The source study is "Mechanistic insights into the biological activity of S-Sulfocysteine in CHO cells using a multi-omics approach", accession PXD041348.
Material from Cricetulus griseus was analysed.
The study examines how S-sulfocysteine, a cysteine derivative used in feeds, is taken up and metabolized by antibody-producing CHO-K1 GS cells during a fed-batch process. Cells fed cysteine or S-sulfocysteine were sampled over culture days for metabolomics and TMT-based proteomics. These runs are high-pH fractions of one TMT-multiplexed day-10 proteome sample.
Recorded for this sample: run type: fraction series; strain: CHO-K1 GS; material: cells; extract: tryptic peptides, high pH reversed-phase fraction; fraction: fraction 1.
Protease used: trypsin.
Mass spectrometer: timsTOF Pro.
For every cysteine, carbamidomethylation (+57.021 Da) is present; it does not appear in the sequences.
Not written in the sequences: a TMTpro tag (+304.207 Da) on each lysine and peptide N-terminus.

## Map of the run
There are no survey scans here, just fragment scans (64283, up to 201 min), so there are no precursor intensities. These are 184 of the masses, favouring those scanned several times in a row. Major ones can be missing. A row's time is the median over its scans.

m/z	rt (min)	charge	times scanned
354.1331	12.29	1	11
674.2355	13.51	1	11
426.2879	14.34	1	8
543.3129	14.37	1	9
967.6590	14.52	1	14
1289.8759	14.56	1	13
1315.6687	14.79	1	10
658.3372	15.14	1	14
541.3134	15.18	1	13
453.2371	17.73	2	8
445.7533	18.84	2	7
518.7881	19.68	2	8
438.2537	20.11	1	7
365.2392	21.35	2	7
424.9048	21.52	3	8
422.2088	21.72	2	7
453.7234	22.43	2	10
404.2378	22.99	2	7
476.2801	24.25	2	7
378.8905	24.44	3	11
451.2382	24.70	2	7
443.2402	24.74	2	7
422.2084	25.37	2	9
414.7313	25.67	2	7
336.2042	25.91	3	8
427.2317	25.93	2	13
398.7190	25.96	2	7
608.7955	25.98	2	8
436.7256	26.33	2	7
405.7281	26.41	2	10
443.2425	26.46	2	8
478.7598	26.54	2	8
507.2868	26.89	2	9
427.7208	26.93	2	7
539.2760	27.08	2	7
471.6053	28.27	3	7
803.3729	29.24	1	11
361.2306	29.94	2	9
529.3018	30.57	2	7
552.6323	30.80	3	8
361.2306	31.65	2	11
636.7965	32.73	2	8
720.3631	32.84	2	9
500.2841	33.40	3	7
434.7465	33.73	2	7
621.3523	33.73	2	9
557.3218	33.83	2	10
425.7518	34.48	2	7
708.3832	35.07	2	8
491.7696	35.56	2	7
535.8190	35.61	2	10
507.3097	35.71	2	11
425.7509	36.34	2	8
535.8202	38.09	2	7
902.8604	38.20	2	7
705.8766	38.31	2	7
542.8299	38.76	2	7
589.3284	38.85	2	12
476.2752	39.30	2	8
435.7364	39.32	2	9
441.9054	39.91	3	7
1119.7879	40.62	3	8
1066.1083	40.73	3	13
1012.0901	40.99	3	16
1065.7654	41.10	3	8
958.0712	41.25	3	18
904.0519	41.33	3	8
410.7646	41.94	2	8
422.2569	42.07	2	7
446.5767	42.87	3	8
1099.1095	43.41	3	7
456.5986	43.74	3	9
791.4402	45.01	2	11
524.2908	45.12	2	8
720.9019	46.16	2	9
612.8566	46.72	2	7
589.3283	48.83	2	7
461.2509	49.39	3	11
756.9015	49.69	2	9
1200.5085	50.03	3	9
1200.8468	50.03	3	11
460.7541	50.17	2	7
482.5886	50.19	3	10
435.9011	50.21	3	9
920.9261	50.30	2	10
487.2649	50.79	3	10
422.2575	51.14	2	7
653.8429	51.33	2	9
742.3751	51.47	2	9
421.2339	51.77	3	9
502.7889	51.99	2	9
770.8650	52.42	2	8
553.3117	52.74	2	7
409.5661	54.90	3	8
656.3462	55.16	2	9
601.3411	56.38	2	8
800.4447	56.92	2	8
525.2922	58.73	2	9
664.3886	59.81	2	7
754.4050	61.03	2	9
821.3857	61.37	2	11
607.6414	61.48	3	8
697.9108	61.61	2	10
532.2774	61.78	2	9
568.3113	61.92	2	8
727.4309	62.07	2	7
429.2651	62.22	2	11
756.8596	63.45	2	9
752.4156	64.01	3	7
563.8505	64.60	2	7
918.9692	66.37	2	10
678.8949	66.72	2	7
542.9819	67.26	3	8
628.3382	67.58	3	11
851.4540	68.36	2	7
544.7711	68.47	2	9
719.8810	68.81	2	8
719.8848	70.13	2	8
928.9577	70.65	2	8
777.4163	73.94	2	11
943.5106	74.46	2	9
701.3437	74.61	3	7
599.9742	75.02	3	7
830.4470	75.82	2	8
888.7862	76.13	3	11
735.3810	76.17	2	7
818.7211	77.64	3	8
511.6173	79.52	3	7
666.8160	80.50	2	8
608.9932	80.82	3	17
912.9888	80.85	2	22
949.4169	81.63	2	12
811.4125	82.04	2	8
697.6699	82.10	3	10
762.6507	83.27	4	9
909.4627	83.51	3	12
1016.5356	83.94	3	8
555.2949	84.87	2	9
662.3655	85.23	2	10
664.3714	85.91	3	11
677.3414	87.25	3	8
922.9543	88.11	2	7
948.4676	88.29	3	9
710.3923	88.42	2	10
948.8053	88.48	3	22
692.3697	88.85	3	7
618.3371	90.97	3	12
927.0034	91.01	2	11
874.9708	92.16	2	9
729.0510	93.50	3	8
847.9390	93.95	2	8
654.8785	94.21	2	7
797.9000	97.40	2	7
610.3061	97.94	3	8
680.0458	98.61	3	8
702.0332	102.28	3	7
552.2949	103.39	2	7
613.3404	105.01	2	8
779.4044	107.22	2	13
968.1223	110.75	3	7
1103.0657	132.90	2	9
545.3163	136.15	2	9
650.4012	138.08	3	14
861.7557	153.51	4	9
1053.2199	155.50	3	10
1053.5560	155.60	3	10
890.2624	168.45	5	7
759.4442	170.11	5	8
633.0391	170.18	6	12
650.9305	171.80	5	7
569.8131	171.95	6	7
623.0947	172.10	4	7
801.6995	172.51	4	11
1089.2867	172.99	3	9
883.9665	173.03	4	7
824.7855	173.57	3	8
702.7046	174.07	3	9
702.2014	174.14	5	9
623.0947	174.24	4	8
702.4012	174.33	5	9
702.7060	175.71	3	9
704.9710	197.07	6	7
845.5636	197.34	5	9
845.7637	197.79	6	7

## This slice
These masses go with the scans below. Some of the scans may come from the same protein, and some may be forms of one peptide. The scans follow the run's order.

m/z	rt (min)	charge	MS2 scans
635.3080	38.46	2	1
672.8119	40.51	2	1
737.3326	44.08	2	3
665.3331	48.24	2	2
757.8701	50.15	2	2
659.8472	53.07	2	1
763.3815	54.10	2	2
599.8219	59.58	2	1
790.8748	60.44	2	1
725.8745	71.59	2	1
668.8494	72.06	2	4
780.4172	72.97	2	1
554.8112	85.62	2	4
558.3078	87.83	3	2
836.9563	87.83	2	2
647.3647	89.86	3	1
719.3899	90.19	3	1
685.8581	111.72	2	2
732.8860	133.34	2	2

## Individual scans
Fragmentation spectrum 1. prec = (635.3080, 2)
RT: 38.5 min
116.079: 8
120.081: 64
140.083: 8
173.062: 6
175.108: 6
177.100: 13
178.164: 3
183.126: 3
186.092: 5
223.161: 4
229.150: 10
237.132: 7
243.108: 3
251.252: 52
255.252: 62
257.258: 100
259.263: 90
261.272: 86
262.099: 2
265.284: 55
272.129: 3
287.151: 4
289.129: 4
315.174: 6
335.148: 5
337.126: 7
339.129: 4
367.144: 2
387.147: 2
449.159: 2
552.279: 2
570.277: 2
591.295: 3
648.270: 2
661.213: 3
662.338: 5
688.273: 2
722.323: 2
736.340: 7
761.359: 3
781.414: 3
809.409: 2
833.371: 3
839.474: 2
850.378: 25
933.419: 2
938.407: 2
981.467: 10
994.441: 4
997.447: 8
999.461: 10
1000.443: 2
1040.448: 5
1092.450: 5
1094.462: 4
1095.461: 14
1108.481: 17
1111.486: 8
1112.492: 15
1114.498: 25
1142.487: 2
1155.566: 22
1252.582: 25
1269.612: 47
Match: DQGGFGDRN (confidence 60%)
Source protein: Far upstream element-binding protein 2 (Khsrp, A0A8C2QFZ8), if the peptide is right
Explained peaks: immonium F at 120.081, y6-17 at 648.270, b4 at 662.338, y7 at 722.323, a5 at 781.414, b5 at 809.409, y8 at 850.378, b7 at 981.467, precursor at 1269.612

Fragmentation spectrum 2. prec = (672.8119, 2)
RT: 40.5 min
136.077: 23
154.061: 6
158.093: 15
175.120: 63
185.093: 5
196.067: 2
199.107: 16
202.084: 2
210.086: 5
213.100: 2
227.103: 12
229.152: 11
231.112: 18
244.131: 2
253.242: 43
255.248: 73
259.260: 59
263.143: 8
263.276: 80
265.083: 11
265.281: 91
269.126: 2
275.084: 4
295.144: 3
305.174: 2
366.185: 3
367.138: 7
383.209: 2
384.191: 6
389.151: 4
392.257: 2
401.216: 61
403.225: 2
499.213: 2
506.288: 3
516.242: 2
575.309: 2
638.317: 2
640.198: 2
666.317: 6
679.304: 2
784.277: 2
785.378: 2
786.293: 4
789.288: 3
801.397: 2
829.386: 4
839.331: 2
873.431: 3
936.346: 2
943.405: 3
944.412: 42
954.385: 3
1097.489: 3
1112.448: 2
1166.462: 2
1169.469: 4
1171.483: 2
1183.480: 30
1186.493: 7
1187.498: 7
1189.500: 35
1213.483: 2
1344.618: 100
Match: SNCYDPER (confidence 98%)
Source protein: Clathrin heavy chain (Cltc, A0A9J7GCS2)
Explained peaks: immonium Y at 136.077, y1-17 at 158.093, y1 at 175.120, y3-18 at 383.209, y3-17 at 384.191, y3 at 401.216, y4-17 at 499.213, b2 at 506.288, y4 at 516.242, a3 at 638.317, b3 at 666.317, y5 at 679.304, b4 at 829.386, y6 at 839.331, y7-17 at 936.346, b5 at 944.412, precursor at 1344.618

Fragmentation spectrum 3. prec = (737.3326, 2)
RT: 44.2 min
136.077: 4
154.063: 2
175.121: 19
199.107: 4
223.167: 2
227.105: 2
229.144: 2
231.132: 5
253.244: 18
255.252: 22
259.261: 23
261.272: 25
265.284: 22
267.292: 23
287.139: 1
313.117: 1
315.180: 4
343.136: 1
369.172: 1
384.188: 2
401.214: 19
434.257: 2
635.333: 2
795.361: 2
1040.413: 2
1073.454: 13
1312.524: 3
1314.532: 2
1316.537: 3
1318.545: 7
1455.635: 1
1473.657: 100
Relative to scan 2, the neutral mass is about 129.04 Da heavier. Recurring here: scan 2's y1 and y3. Moved by the same mass: that scan's b2 to 635.333 (b3 here), b3 to 795.361 (b4 here), b5 to 1073.454 (b6 here).
Match: ESNCYDPER (confidence 99%)
Source protein: Clathrin heavy chain (Cltc, A0A9J7GCS2)
Explained peaks: immonium Y at 136.077, y1 at 175.121, y2-17 at 287.139, y3-17 at 384.188, y3 at 401.214, b1 at 434.257, b3 at 635.333, b4 at 795.361, y8 at 1040.413, b6 at 1073.454, precursor at 1473.657

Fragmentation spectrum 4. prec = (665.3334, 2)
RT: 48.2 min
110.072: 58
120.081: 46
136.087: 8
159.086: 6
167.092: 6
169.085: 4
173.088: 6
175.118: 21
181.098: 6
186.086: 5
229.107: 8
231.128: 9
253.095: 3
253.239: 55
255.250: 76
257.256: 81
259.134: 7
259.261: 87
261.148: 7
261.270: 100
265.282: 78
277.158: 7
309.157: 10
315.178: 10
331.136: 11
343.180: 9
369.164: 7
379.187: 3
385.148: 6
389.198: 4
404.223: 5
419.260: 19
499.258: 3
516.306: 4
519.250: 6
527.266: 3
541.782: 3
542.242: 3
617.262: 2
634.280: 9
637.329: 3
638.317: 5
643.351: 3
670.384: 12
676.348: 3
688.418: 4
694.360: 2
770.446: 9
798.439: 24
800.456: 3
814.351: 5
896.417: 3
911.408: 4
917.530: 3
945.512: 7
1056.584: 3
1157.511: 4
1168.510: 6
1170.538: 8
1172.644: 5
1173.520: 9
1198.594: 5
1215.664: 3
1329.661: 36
Match: GGPPGQFHDN (confidence 45%)
Source protein: Far upstream element-binding protein 2 (Khsrp, A0A8C2QFZ8), if the peptide is right
Explained peaks: immonium H at 110.072, immonium F at 120.081, y3 at 385.148, b2 at 419.260, b3 at 516.306, b8(2+) at 541.782, b5 at 670.384, a6 at 770.446, b6 at 798.439, y7 at 814.351, y8 at 911.408, b7 at 945.512

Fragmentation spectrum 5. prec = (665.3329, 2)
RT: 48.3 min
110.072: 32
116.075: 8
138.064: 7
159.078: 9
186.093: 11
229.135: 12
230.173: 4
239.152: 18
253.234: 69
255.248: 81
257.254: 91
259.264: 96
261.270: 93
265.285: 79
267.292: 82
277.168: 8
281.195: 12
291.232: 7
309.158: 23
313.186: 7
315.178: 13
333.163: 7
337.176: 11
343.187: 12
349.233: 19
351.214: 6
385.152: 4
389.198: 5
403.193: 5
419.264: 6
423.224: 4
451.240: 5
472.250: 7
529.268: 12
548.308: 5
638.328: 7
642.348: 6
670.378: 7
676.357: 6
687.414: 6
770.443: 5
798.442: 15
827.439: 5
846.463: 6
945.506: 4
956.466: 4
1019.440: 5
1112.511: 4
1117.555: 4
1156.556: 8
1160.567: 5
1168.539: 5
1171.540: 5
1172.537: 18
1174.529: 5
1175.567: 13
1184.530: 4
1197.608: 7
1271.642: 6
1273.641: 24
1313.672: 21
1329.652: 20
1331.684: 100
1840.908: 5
Match: no confident match

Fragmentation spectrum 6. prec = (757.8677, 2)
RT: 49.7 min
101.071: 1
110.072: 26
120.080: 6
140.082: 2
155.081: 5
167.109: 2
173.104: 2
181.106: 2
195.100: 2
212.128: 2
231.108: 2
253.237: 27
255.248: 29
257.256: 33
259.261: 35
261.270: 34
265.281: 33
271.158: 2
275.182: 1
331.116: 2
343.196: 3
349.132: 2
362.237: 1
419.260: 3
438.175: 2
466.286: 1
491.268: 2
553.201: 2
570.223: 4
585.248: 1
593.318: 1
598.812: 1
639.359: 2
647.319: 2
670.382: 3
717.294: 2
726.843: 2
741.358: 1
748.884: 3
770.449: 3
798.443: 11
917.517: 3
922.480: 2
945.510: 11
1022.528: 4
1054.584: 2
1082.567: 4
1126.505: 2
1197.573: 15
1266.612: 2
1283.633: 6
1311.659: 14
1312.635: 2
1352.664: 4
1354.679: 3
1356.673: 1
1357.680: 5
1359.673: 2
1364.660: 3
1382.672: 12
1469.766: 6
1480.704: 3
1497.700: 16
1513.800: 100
Match: GGPPGQFHDNAN (confidence 90%)
Source protein: Far upstream element-binding protein 2 (Khsrp, A0A8C2QFZ8)
Explained peaks: immonium Q at 101.071, immonium H at 110.072, immonium F at 120.080, b1 at 362.237, b2 at 419.260, internal HDNA at 438.175, y5-17 at 553.201, y5 at 570.223, b10-18(2+) at 647.319, b5 at 670.382, y6 at 717.294, a6 at 770.449, b6 at 798.443, a7 at 917.517, b7 at 945.510, b8 at 1082.567, a11 at 1354.679, b11-18 at 1364.660, b11 at 1382.672

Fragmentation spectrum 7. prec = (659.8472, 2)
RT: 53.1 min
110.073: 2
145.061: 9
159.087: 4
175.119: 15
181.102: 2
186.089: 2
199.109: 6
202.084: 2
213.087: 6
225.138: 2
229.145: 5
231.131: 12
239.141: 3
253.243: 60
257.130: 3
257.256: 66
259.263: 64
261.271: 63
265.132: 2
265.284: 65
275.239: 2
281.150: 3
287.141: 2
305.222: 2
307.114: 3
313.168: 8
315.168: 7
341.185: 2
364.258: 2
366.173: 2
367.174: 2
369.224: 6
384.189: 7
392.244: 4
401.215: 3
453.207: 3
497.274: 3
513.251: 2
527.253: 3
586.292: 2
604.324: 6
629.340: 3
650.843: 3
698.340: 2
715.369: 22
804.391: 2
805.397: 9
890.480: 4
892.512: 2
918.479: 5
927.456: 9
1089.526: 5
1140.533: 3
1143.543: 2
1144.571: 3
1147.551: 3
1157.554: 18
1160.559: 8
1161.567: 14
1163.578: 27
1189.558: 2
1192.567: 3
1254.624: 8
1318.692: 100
Match: SPDSGGLPER (confidence 55%)
Source protein: Far upstream element-binding protein 2 (Khsrp, A0A8C2QFZ8), if the peptide is right
Explained peaks: y1 at 175.119, y3-17 at 384.189, b1 at 392.244, y3 at 401.215, y4-17 at 497.274, b3 at 604.324, precursor-18(2+) at 650.843, y7-17 at 698.340, y7 at 715.369, b6 at 805.397, a7 at 890.480, b7 at 918.479, y9 at 927.456, b9 at 1144.571, precursor at 1318.692

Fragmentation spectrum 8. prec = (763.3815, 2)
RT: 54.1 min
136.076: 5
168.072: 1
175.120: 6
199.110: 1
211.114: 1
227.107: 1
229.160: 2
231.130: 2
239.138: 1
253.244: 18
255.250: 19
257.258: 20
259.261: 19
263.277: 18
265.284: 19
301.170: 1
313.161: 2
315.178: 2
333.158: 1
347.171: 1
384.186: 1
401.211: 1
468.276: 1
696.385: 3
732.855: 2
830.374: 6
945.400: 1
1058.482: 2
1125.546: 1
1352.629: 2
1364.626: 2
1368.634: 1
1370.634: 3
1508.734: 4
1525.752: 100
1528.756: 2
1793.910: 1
Match: YIDSNNNPER (confidence 90%)
Source protein: Clathrin heavy chain (Cltc, A0A9J7GCS2)
Explained peaks: immonium Y at 136.076, y1 at 175.120, y3-17 at 384.186, y3 at 401.211, b1 at 468.276, b3 at 696.385, y7 at 830.374, y8 at 945.400, y9 at 1058.482, b7 at 1125.546, precursor at 1525.752

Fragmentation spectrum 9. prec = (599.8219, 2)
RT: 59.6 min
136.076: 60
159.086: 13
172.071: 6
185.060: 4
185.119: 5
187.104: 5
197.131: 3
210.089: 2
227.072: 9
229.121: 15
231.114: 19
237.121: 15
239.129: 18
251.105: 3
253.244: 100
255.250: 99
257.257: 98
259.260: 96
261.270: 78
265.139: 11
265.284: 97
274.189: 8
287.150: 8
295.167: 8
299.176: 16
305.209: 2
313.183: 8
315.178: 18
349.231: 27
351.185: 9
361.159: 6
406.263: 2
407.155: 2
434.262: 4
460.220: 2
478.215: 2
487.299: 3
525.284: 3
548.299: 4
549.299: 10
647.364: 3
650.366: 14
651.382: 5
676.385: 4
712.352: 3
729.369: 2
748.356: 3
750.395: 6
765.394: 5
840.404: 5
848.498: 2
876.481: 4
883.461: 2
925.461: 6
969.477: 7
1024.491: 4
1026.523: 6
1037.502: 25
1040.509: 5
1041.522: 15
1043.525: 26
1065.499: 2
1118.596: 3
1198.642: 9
Match: EDYQALR (confidence 40%)
Source protein: Clathrin heavy chain (Cltc, A0A9J7GCS2), if the peptide is right
Explained peaks: immonium Y at 136.076, a1 at 406.263, b1 at 434.262, y4 at 487.299, y5 at 650.366, b3 at 712.352, y6-17 at 748.356, y6 at 765.394, b4 at 840.404, precursor at 1198.642

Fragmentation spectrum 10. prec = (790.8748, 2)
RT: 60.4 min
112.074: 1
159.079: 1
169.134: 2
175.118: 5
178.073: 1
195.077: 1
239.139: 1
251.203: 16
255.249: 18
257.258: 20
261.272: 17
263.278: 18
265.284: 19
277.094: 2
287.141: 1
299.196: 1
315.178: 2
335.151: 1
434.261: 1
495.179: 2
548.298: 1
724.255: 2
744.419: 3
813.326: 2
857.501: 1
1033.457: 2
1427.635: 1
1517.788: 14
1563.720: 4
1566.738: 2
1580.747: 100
Match: ENPVINDCCR (confidence 90%)
Source protein: TRPM8 channel-associated factor 1 isoform X1 (LOC100753518, A0A9J7F1V5)
Explained peaks: y1 at 175.118, y2 at 335.151, b1 at 434.261, y3 at 495.179, b2 at 548.298, y5 at 724.255, b4 at 744.419, b5 at 857.501, y8 at 1033.457, precursor at 1580.747

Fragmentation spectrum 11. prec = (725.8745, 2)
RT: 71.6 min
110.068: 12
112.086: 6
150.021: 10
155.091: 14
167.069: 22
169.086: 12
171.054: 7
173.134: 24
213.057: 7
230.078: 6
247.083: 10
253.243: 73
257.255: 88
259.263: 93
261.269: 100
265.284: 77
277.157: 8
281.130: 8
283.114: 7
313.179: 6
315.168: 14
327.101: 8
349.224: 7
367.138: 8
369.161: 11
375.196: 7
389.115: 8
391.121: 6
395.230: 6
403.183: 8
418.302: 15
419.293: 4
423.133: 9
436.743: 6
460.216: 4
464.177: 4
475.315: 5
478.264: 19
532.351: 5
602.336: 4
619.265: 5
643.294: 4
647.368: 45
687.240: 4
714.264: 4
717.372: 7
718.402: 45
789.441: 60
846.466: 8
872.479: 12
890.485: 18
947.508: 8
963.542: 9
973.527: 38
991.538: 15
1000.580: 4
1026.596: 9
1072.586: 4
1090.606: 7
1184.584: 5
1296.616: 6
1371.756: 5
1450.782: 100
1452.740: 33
Match: IGGDAATTVNNN (confidence 99%)
Source protein: Far upstream element-binding protein 2 (Khsrp, A0A8C2QFZ8)
Explained peaks: y2-17 at 230.078, internal TVN at 315.168, b1 at 418.302, y4 at 460.216, b2 at 475.315, b3 at 532.351, b4 at 647.368, precursor-17(2+) at 717.372, b5 at 718.402, b6 at 789.441, b7-18 at 872.479, b7 at 890.485, a8 at 963.542, b8-18 at 973.527, b8 at 991.538, b9-18 at 1072.586, b9 at 1090.606

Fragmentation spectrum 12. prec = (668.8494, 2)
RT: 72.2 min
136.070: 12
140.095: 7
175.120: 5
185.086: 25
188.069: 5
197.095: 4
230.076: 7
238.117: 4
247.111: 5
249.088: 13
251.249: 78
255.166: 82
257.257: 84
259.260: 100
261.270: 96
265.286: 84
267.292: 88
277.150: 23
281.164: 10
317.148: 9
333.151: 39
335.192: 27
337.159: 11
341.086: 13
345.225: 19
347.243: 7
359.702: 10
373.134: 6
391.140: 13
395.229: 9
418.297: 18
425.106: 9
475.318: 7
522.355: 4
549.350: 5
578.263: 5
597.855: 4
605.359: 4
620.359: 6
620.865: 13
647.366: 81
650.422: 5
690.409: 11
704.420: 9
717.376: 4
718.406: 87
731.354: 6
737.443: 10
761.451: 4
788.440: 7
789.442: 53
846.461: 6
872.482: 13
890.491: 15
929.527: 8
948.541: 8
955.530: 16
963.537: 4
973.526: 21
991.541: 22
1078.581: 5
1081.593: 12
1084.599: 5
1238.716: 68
Compared with scan 11, this peptide measures about 114.05 Da lighter. Recurring here: scan 11's b1, b2, b4, b5, b6, b7 and b8.
Match: IGGDAATTVNN (confidence 90%)
Source protein: Far upstream element-binding protein 2 (Khsrp, A0A8C2QFZ8)
Explained peaks: y2-17 at 230.076, b1 at 418.297, b2 at 475.318, b4 at 647.366, a5 at 690.409, b5 at 718.406, a6 at 761.451, b6 at 789.442, b7-18 at 872.482, b7 at 890.491, a8 at 963.537, b8-18 at 973.526, b8 at 991.541

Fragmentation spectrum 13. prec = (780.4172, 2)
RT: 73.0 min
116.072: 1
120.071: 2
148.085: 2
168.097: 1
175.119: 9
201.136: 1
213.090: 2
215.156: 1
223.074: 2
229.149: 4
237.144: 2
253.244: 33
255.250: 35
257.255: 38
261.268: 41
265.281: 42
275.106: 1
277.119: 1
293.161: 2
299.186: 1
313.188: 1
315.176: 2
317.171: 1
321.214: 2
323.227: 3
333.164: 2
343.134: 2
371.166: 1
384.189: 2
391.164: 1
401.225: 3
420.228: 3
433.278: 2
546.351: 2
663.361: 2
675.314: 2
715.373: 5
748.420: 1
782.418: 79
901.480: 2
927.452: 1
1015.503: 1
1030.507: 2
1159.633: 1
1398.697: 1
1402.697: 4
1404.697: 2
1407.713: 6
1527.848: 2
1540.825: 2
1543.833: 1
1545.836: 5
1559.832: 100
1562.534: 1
Match: QISPDSGGLPER (confidence 70%)
Source protein: Far upstream element-binding protein 2 (Khsrp, A0A8C2QFZ8), if the peptide is right
Explained peaks: y1 at 175.119, y3-17 at 384.189, b1 at 433.278, b2 at 546.351, y7 at 715.373, y9 at 927.452, b9 at 1159.633, precursor at 1559.832

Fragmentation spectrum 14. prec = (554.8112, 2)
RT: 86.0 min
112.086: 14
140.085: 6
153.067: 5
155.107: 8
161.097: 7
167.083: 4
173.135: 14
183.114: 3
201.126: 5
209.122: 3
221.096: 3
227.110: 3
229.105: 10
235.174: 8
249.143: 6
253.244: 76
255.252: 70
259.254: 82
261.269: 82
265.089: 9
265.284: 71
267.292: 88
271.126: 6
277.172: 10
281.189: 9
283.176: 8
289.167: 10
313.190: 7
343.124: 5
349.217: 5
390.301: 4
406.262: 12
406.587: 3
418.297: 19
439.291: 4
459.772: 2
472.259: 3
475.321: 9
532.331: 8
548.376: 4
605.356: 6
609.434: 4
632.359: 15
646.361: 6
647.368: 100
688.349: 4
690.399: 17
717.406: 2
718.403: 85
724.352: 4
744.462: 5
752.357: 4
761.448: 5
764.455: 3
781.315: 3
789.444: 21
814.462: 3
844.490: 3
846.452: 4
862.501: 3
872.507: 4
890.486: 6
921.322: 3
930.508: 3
Compared with scan 12, the neutral mass is about 228.08 Da lighter. The peaks in common include that scan's b1, b2, b4, b5, b6 and b7.
Match: IGGDAATTV (confidence 98%)
Source protein: Far upstream element-binding protein 2 (Khsrp, A0A8C2QFZ8)
Explained peaks: y2-18 at 201.126, a1 at 390.301, b1 at 418.297, b2 at 475.321, b3 at 532.331, b4 at 647.368, b5 at 718.403, a6 at 761.448, b6 at 789.444, b7 at 890.486

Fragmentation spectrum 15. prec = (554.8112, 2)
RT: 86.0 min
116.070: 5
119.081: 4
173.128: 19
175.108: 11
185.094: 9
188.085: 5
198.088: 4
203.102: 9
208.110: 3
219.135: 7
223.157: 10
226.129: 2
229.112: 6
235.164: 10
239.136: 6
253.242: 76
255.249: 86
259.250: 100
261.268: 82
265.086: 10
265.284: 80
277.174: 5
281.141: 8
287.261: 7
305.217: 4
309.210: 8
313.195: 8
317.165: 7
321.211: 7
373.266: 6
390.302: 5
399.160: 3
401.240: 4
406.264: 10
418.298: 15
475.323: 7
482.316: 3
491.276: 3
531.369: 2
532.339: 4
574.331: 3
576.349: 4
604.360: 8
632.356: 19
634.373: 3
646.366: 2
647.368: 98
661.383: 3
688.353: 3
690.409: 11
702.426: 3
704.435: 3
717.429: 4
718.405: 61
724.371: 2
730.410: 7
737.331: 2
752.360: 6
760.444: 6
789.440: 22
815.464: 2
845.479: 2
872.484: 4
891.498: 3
The same precursor as scan 14 and at about the same time. Recurring here: that scan's b1, b2, b3, b4, b5 and b6.
Match: IGGDAATTV (confidence 99%)
Source protein: Far upstream element-binding protein 2 (Khsrp, A0A8C2QFZ8)
Explained peaks: y2 at 219.135, whole tag at 305.217, a1 at 390.302, b1 at 418.298, b2 at 475.323, b3 at 532.339, b4 at 647.368, a5 at 690.409, b5 at 718.405, b6 at 789.440, b7-18 at 872.484

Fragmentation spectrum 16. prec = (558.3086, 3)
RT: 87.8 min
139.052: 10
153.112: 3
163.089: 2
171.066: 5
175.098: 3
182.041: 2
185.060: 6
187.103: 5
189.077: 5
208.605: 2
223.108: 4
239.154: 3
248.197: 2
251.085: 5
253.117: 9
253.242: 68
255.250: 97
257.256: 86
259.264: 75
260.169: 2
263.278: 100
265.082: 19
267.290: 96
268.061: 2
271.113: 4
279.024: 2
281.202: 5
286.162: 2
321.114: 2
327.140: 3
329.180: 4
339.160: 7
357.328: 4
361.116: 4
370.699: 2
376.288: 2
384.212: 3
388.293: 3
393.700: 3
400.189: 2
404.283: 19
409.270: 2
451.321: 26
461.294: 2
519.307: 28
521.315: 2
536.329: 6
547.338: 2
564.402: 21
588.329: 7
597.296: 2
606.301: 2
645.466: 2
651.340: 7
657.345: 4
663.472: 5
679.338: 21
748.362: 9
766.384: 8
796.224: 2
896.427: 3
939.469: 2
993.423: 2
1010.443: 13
Match: VDCSEDVIK (confidence 99%)
Source protein: Clathrin heavy chain (Cltc, A0A9J7GCS2)
Explained peaks: a1 at 376.288, b1 at 404.283, y1 at 451.321, b2 at 519.307, y2 at 564.402, y3-18 at 645.466, a3 at 651.340, y3 at 663.472, b3 at 679.338, b4-18 at 748.362, b4 at 766.384, b6 at 1010.443

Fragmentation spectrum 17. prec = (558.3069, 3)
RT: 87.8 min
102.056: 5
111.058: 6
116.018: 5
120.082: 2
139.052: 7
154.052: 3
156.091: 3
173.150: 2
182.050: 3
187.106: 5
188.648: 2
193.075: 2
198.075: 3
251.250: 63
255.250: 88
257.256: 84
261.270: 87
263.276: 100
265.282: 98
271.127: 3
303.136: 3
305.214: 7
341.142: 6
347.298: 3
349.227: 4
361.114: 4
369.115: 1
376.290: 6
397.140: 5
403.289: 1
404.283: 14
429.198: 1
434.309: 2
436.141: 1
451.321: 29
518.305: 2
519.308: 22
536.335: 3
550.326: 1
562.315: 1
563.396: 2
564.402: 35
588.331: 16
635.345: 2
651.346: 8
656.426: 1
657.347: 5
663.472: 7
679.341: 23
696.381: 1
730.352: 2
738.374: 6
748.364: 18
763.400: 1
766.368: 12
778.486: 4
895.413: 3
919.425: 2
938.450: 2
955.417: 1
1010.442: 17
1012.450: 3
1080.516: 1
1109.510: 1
The same precursor as scan 16 and at about the same time. Recurring here: scan 16's b1, b2, b3, b4, b6, y1, y2 and y3.
Match: VDCSEDVIK (confidence 99%)
Source protein: Clathrin heavy chain (Cltc, A0A9J7GCS2)
Explained peaks: immonium E at 102.056, whole tag at 305.214, a1 at 376.290, b1 at 404.283, y1 at 451.321, b2 at 519.308, y2 at 564.402, a3 at 651.346, y3 at 663.472, b3 at 679.341, a4 at 738.374, b4-18 at 748.364, b4 at 766.368, b5 at 895.413, b6 at 1010.442, b7 at 1109.510

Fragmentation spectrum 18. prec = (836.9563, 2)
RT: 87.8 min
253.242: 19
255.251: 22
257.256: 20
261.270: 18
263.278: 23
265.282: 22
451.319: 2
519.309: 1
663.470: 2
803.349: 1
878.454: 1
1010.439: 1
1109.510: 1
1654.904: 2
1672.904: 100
The same neutral mass as scan 17, at another charge and at about the same time. The peaks in common include that scan's b2, b6, b7, y1 and y3.
Match: VDCSEDVIK (confidence 85%)
Source protein: Clathrin heavy chain (Cltc, A0A9J7GCS2)
Explained peaks: y1 at 451.319, b2 at 519.309, y3 at 663.470, b6 at 1010.439, b7 at 1109.510, precursor at 1672.904

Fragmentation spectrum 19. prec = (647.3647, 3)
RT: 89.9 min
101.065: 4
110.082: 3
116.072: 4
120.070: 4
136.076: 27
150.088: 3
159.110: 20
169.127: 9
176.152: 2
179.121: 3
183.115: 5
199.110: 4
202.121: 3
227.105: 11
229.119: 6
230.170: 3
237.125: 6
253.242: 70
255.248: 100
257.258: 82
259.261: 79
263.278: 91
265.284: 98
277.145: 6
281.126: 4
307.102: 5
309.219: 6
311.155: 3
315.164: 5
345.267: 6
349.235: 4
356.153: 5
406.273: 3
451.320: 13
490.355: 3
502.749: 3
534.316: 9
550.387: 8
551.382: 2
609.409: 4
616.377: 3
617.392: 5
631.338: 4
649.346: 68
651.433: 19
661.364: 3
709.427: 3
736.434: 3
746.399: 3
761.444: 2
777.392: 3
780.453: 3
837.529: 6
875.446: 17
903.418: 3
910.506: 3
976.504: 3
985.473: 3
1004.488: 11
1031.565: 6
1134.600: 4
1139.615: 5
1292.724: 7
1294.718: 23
Match: TQDPEEVSVTVK (confidence 99%)
Source protein: Clathrin heavy chain (Cltc, A0A9J7GCS2)
Explained peaks: y1 at 451.320, b2 at 534.316, y2 at 550.387, b3-18 at 631.338, b3 at 649.346, y3 at 651.433, b4 at 746.399, y5 at 837.529, b5 at 875.446, b6 at 1004.488

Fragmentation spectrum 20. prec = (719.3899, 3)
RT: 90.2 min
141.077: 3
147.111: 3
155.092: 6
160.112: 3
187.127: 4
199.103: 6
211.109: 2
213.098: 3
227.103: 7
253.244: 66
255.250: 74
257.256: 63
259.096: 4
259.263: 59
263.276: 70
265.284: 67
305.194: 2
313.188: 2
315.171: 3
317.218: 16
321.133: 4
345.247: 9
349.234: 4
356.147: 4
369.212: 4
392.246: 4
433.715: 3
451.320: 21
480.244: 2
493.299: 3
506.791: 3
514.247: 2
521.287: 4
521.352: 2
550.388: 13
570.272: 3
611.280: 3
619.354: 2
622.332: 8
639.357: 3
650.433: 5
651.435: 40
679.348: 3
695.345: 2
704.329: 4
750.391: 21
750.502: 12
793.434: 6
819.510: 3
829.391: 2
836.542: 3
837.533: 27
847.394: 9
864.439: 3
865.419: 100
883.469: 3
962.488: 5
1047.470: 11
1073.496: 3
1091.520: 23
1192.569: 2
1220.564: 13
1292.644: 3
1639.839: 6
Compared with scan 19, the neutral mass is about 216.08 Da heavier. Recurring here: scan 19's y1, y2, y3 and y5. Shifted by that mass: that scan's b2 to 750.391 (b4 here), b3 to 865.419 (b5 here), b4 to 962.488 (b6 here), b5 to 1091.520 (b7 here), b6 to 1220.564 (b8 here).
Match: SETQDPEEVSVTVK (confidence 99%)
Source protein: Clathrin heavy chain (Cltc, A0A9J7GCS2)
Explained peaks: y3-18(2+) at 317.218, internal PEE at 356.147, b1 at 392.246, y1 at 451.320, a2 at 493.299, b2 at 521.287, y2 at 550.388, b3 at 622.332, y3 at 651.435, b4 at 750.391, y4 at 750.502, y5 at 837.533, b5 at 865.419, b6 at 962.488, b7-18 at 1073.496, b7 at 1091.520, a8 at 1192.569, b8 at 1220.564

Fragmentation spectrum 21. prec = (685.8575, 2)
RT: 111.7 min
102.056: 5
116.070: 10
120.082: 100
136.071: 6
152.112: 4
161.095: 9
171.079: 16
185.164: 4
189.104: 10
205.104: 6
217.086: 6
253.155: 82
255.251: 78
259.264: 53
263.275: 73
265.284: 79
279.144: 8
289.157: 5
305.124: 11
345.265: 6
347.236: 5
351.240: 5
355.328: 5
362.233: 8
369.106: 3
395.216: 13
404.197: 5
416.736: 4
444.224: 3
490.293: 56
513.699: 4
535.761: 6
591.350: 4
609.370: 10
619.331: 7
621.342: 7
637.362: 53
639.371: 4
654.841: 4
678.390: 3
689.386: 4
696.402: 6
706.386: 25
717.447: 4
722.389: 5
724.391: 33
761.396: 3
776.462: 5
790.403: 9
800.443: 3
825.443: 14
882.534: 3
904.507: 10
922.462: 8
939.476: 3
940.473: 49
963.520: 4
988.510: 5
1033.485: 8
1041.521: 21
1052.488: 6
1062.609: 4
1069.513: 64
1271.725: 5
Match: GQFSTDELVA (confidence 99%)
Source protein: Clathrin heavy chain (Cltc, A0A9J7GCS2)
Explained peaks: immonium E at 102.056, immonium F at 120.082, b1 at 362.233, b2 at 490.293, a3 at 609.370, b3 at 637.362, a4 at 696.402, b4-18 at 706.386, b4 at 724.391, b5 at 825.443, b6-18 at 922.462, b6 at 940.473, a7 at 1041.521, b7-17 at 1052.488, b7 at 1069.513

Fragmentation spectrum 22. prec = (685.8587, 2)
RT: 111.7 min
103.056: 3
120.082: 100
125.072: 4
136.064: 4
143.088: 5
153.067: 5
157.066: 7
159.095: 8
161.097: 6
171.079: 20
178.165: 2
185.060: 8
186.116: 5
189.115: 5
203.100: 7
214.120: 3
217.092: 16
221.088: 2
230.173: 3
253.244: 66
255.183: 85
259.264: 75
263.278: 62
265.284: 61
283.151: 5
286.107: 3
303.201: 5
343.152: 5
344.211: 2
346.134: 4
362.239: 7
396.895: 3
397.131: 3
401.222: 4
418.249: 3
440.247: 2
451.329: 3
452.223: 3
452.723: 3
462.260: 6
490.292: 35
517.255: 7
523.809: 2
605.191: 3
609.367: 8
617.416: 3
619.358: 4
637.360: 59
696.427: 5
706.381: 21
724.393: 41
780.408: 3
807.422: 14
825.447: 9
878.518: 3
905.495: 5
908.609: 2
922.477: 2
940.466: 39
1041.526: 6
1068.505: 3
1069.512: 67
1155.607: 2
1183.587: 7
Same precursor as scan 21 and at about the same time. Shared peaks include scan 21's b1, b2, b3, b4, b5, b6 and b7.
Match: GQFSTDELVA (confidence 99%)
Source protein: Clathrin heavy chain (Cltc, A0A9J7GCS2)
Explained peaks: immonium F at 120.082, b1 at 362.239, b2 at 490.292, a3 at 609.367, b3-18 at 619.358, b3 at 637.360, b4-18 at 706.381, b4 at 724.393, b5-18 at 807.422, b5 at 825.447, b6 at 940.466, b7 at 1069.512

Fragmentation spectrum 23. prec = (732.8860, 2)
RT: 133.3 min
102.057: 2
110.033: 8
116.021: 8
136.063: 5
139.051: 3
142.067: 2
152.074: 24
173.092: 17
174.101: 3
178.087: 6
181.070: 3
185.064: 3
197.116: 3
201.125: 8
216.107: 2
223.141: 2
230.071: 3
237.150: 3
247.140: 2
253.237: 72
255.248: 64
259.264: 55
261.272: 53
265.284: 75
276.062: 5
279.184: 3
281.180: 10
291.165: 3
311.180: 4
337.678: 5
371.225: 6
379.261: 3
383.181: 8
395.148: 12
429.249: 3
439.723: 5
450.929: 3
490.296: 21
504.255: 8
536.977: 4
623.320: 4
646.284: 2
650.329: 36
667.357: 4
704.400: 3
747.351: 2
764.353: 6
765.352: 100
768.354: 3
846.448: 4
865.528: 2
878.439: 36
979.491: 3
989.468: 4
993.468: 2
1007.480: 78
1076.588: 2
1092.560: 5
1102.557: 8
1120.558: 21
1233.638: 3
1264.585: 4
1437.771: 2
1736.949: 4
Match: GQCDLELINV (confidence 99%)
Source protein: Clathrin heavy chain (Cltc, A0A9J7GCS2)
Explained peaks: b2 at 490.296, b3 at 650.329, b4-18 at 747.351, b4 at 765.352, b5 at 878.439, a6 at 979.491, b6-18 at 989.468, b6 at 1007.480, b7-18 at 1102.557, b7 at 1120.558, b8 at 1233.638

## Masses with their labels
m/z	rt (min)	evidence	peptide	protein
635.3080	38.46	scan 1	DQGGFGDRN (uncertain)	Khsrp, if the peptide is right
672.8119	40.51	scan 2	SNCYDPER	Cltc
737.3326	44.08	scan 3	ESNCYDPER	Cltc
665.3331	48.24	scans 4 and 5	GGPPGQFHDN (only a guess)	Khsrp, if the peptide is right
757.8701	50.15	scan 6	GGPPGQFHDNAN	Khsrp
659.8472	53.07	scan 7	SPDSGGLPER (uncertain)	Khsrp, if the peptide is right
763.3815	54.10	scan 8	YIDSNNNPER	Cltc
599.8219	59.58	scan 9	EDYQALR (only a guess)	Cltc, if the peptide is right
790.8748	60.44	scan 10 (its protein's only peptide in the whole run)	ENPVINDCCR	TRPM8 channel-associated factor 1 isoform X1 (A0A9J7F1V5) (rests on one peptide)
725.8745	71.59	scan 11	IGGDAATTVNNN	Khsrp
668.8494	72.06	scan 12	IGGDAATTVNN	Khsrp
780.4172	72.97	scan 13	QISPDSGGLPER (uncertain)	Khsrp, if the peptide is right
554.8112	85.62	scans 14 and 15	IGGDAATTV	Khsrp
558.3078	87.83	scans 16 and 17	VDCSEDVIK	Cltc
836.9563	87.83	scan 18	VDCSEDVIK	Cltc
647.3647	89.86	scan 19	TQDPEEVSVTVK	Cltc
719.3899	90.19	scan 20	SETQDPEEVSVTVK	Cltc
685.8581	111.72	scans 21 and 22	GQFSTDELVA	Cltc
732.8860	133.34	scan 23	GQCDLELINV	Cltc

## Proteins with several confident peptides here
- Scans 2, 3, 8, 16, 17, 18, 19, 20, 21, 22 and 23: 8 peptides of Clathrin heavy chain (Cltc, A0A9J7GCS2). These scans cover residues 750-758, 822-830, 838-847, 883-892, 924-933 and 980-993 of its 1682 residues. Scan 9 may belong here too.
- Scans 6, 11, 12, 14 and 15: 4 peptides of Far upstream element-binding protein 2 (Khsrp, A0A8C2QFZ8). These scans cover residues 89-100 and 218-229 of its 721 residues. Scans 1, 4, 7 and 13 may belong here too.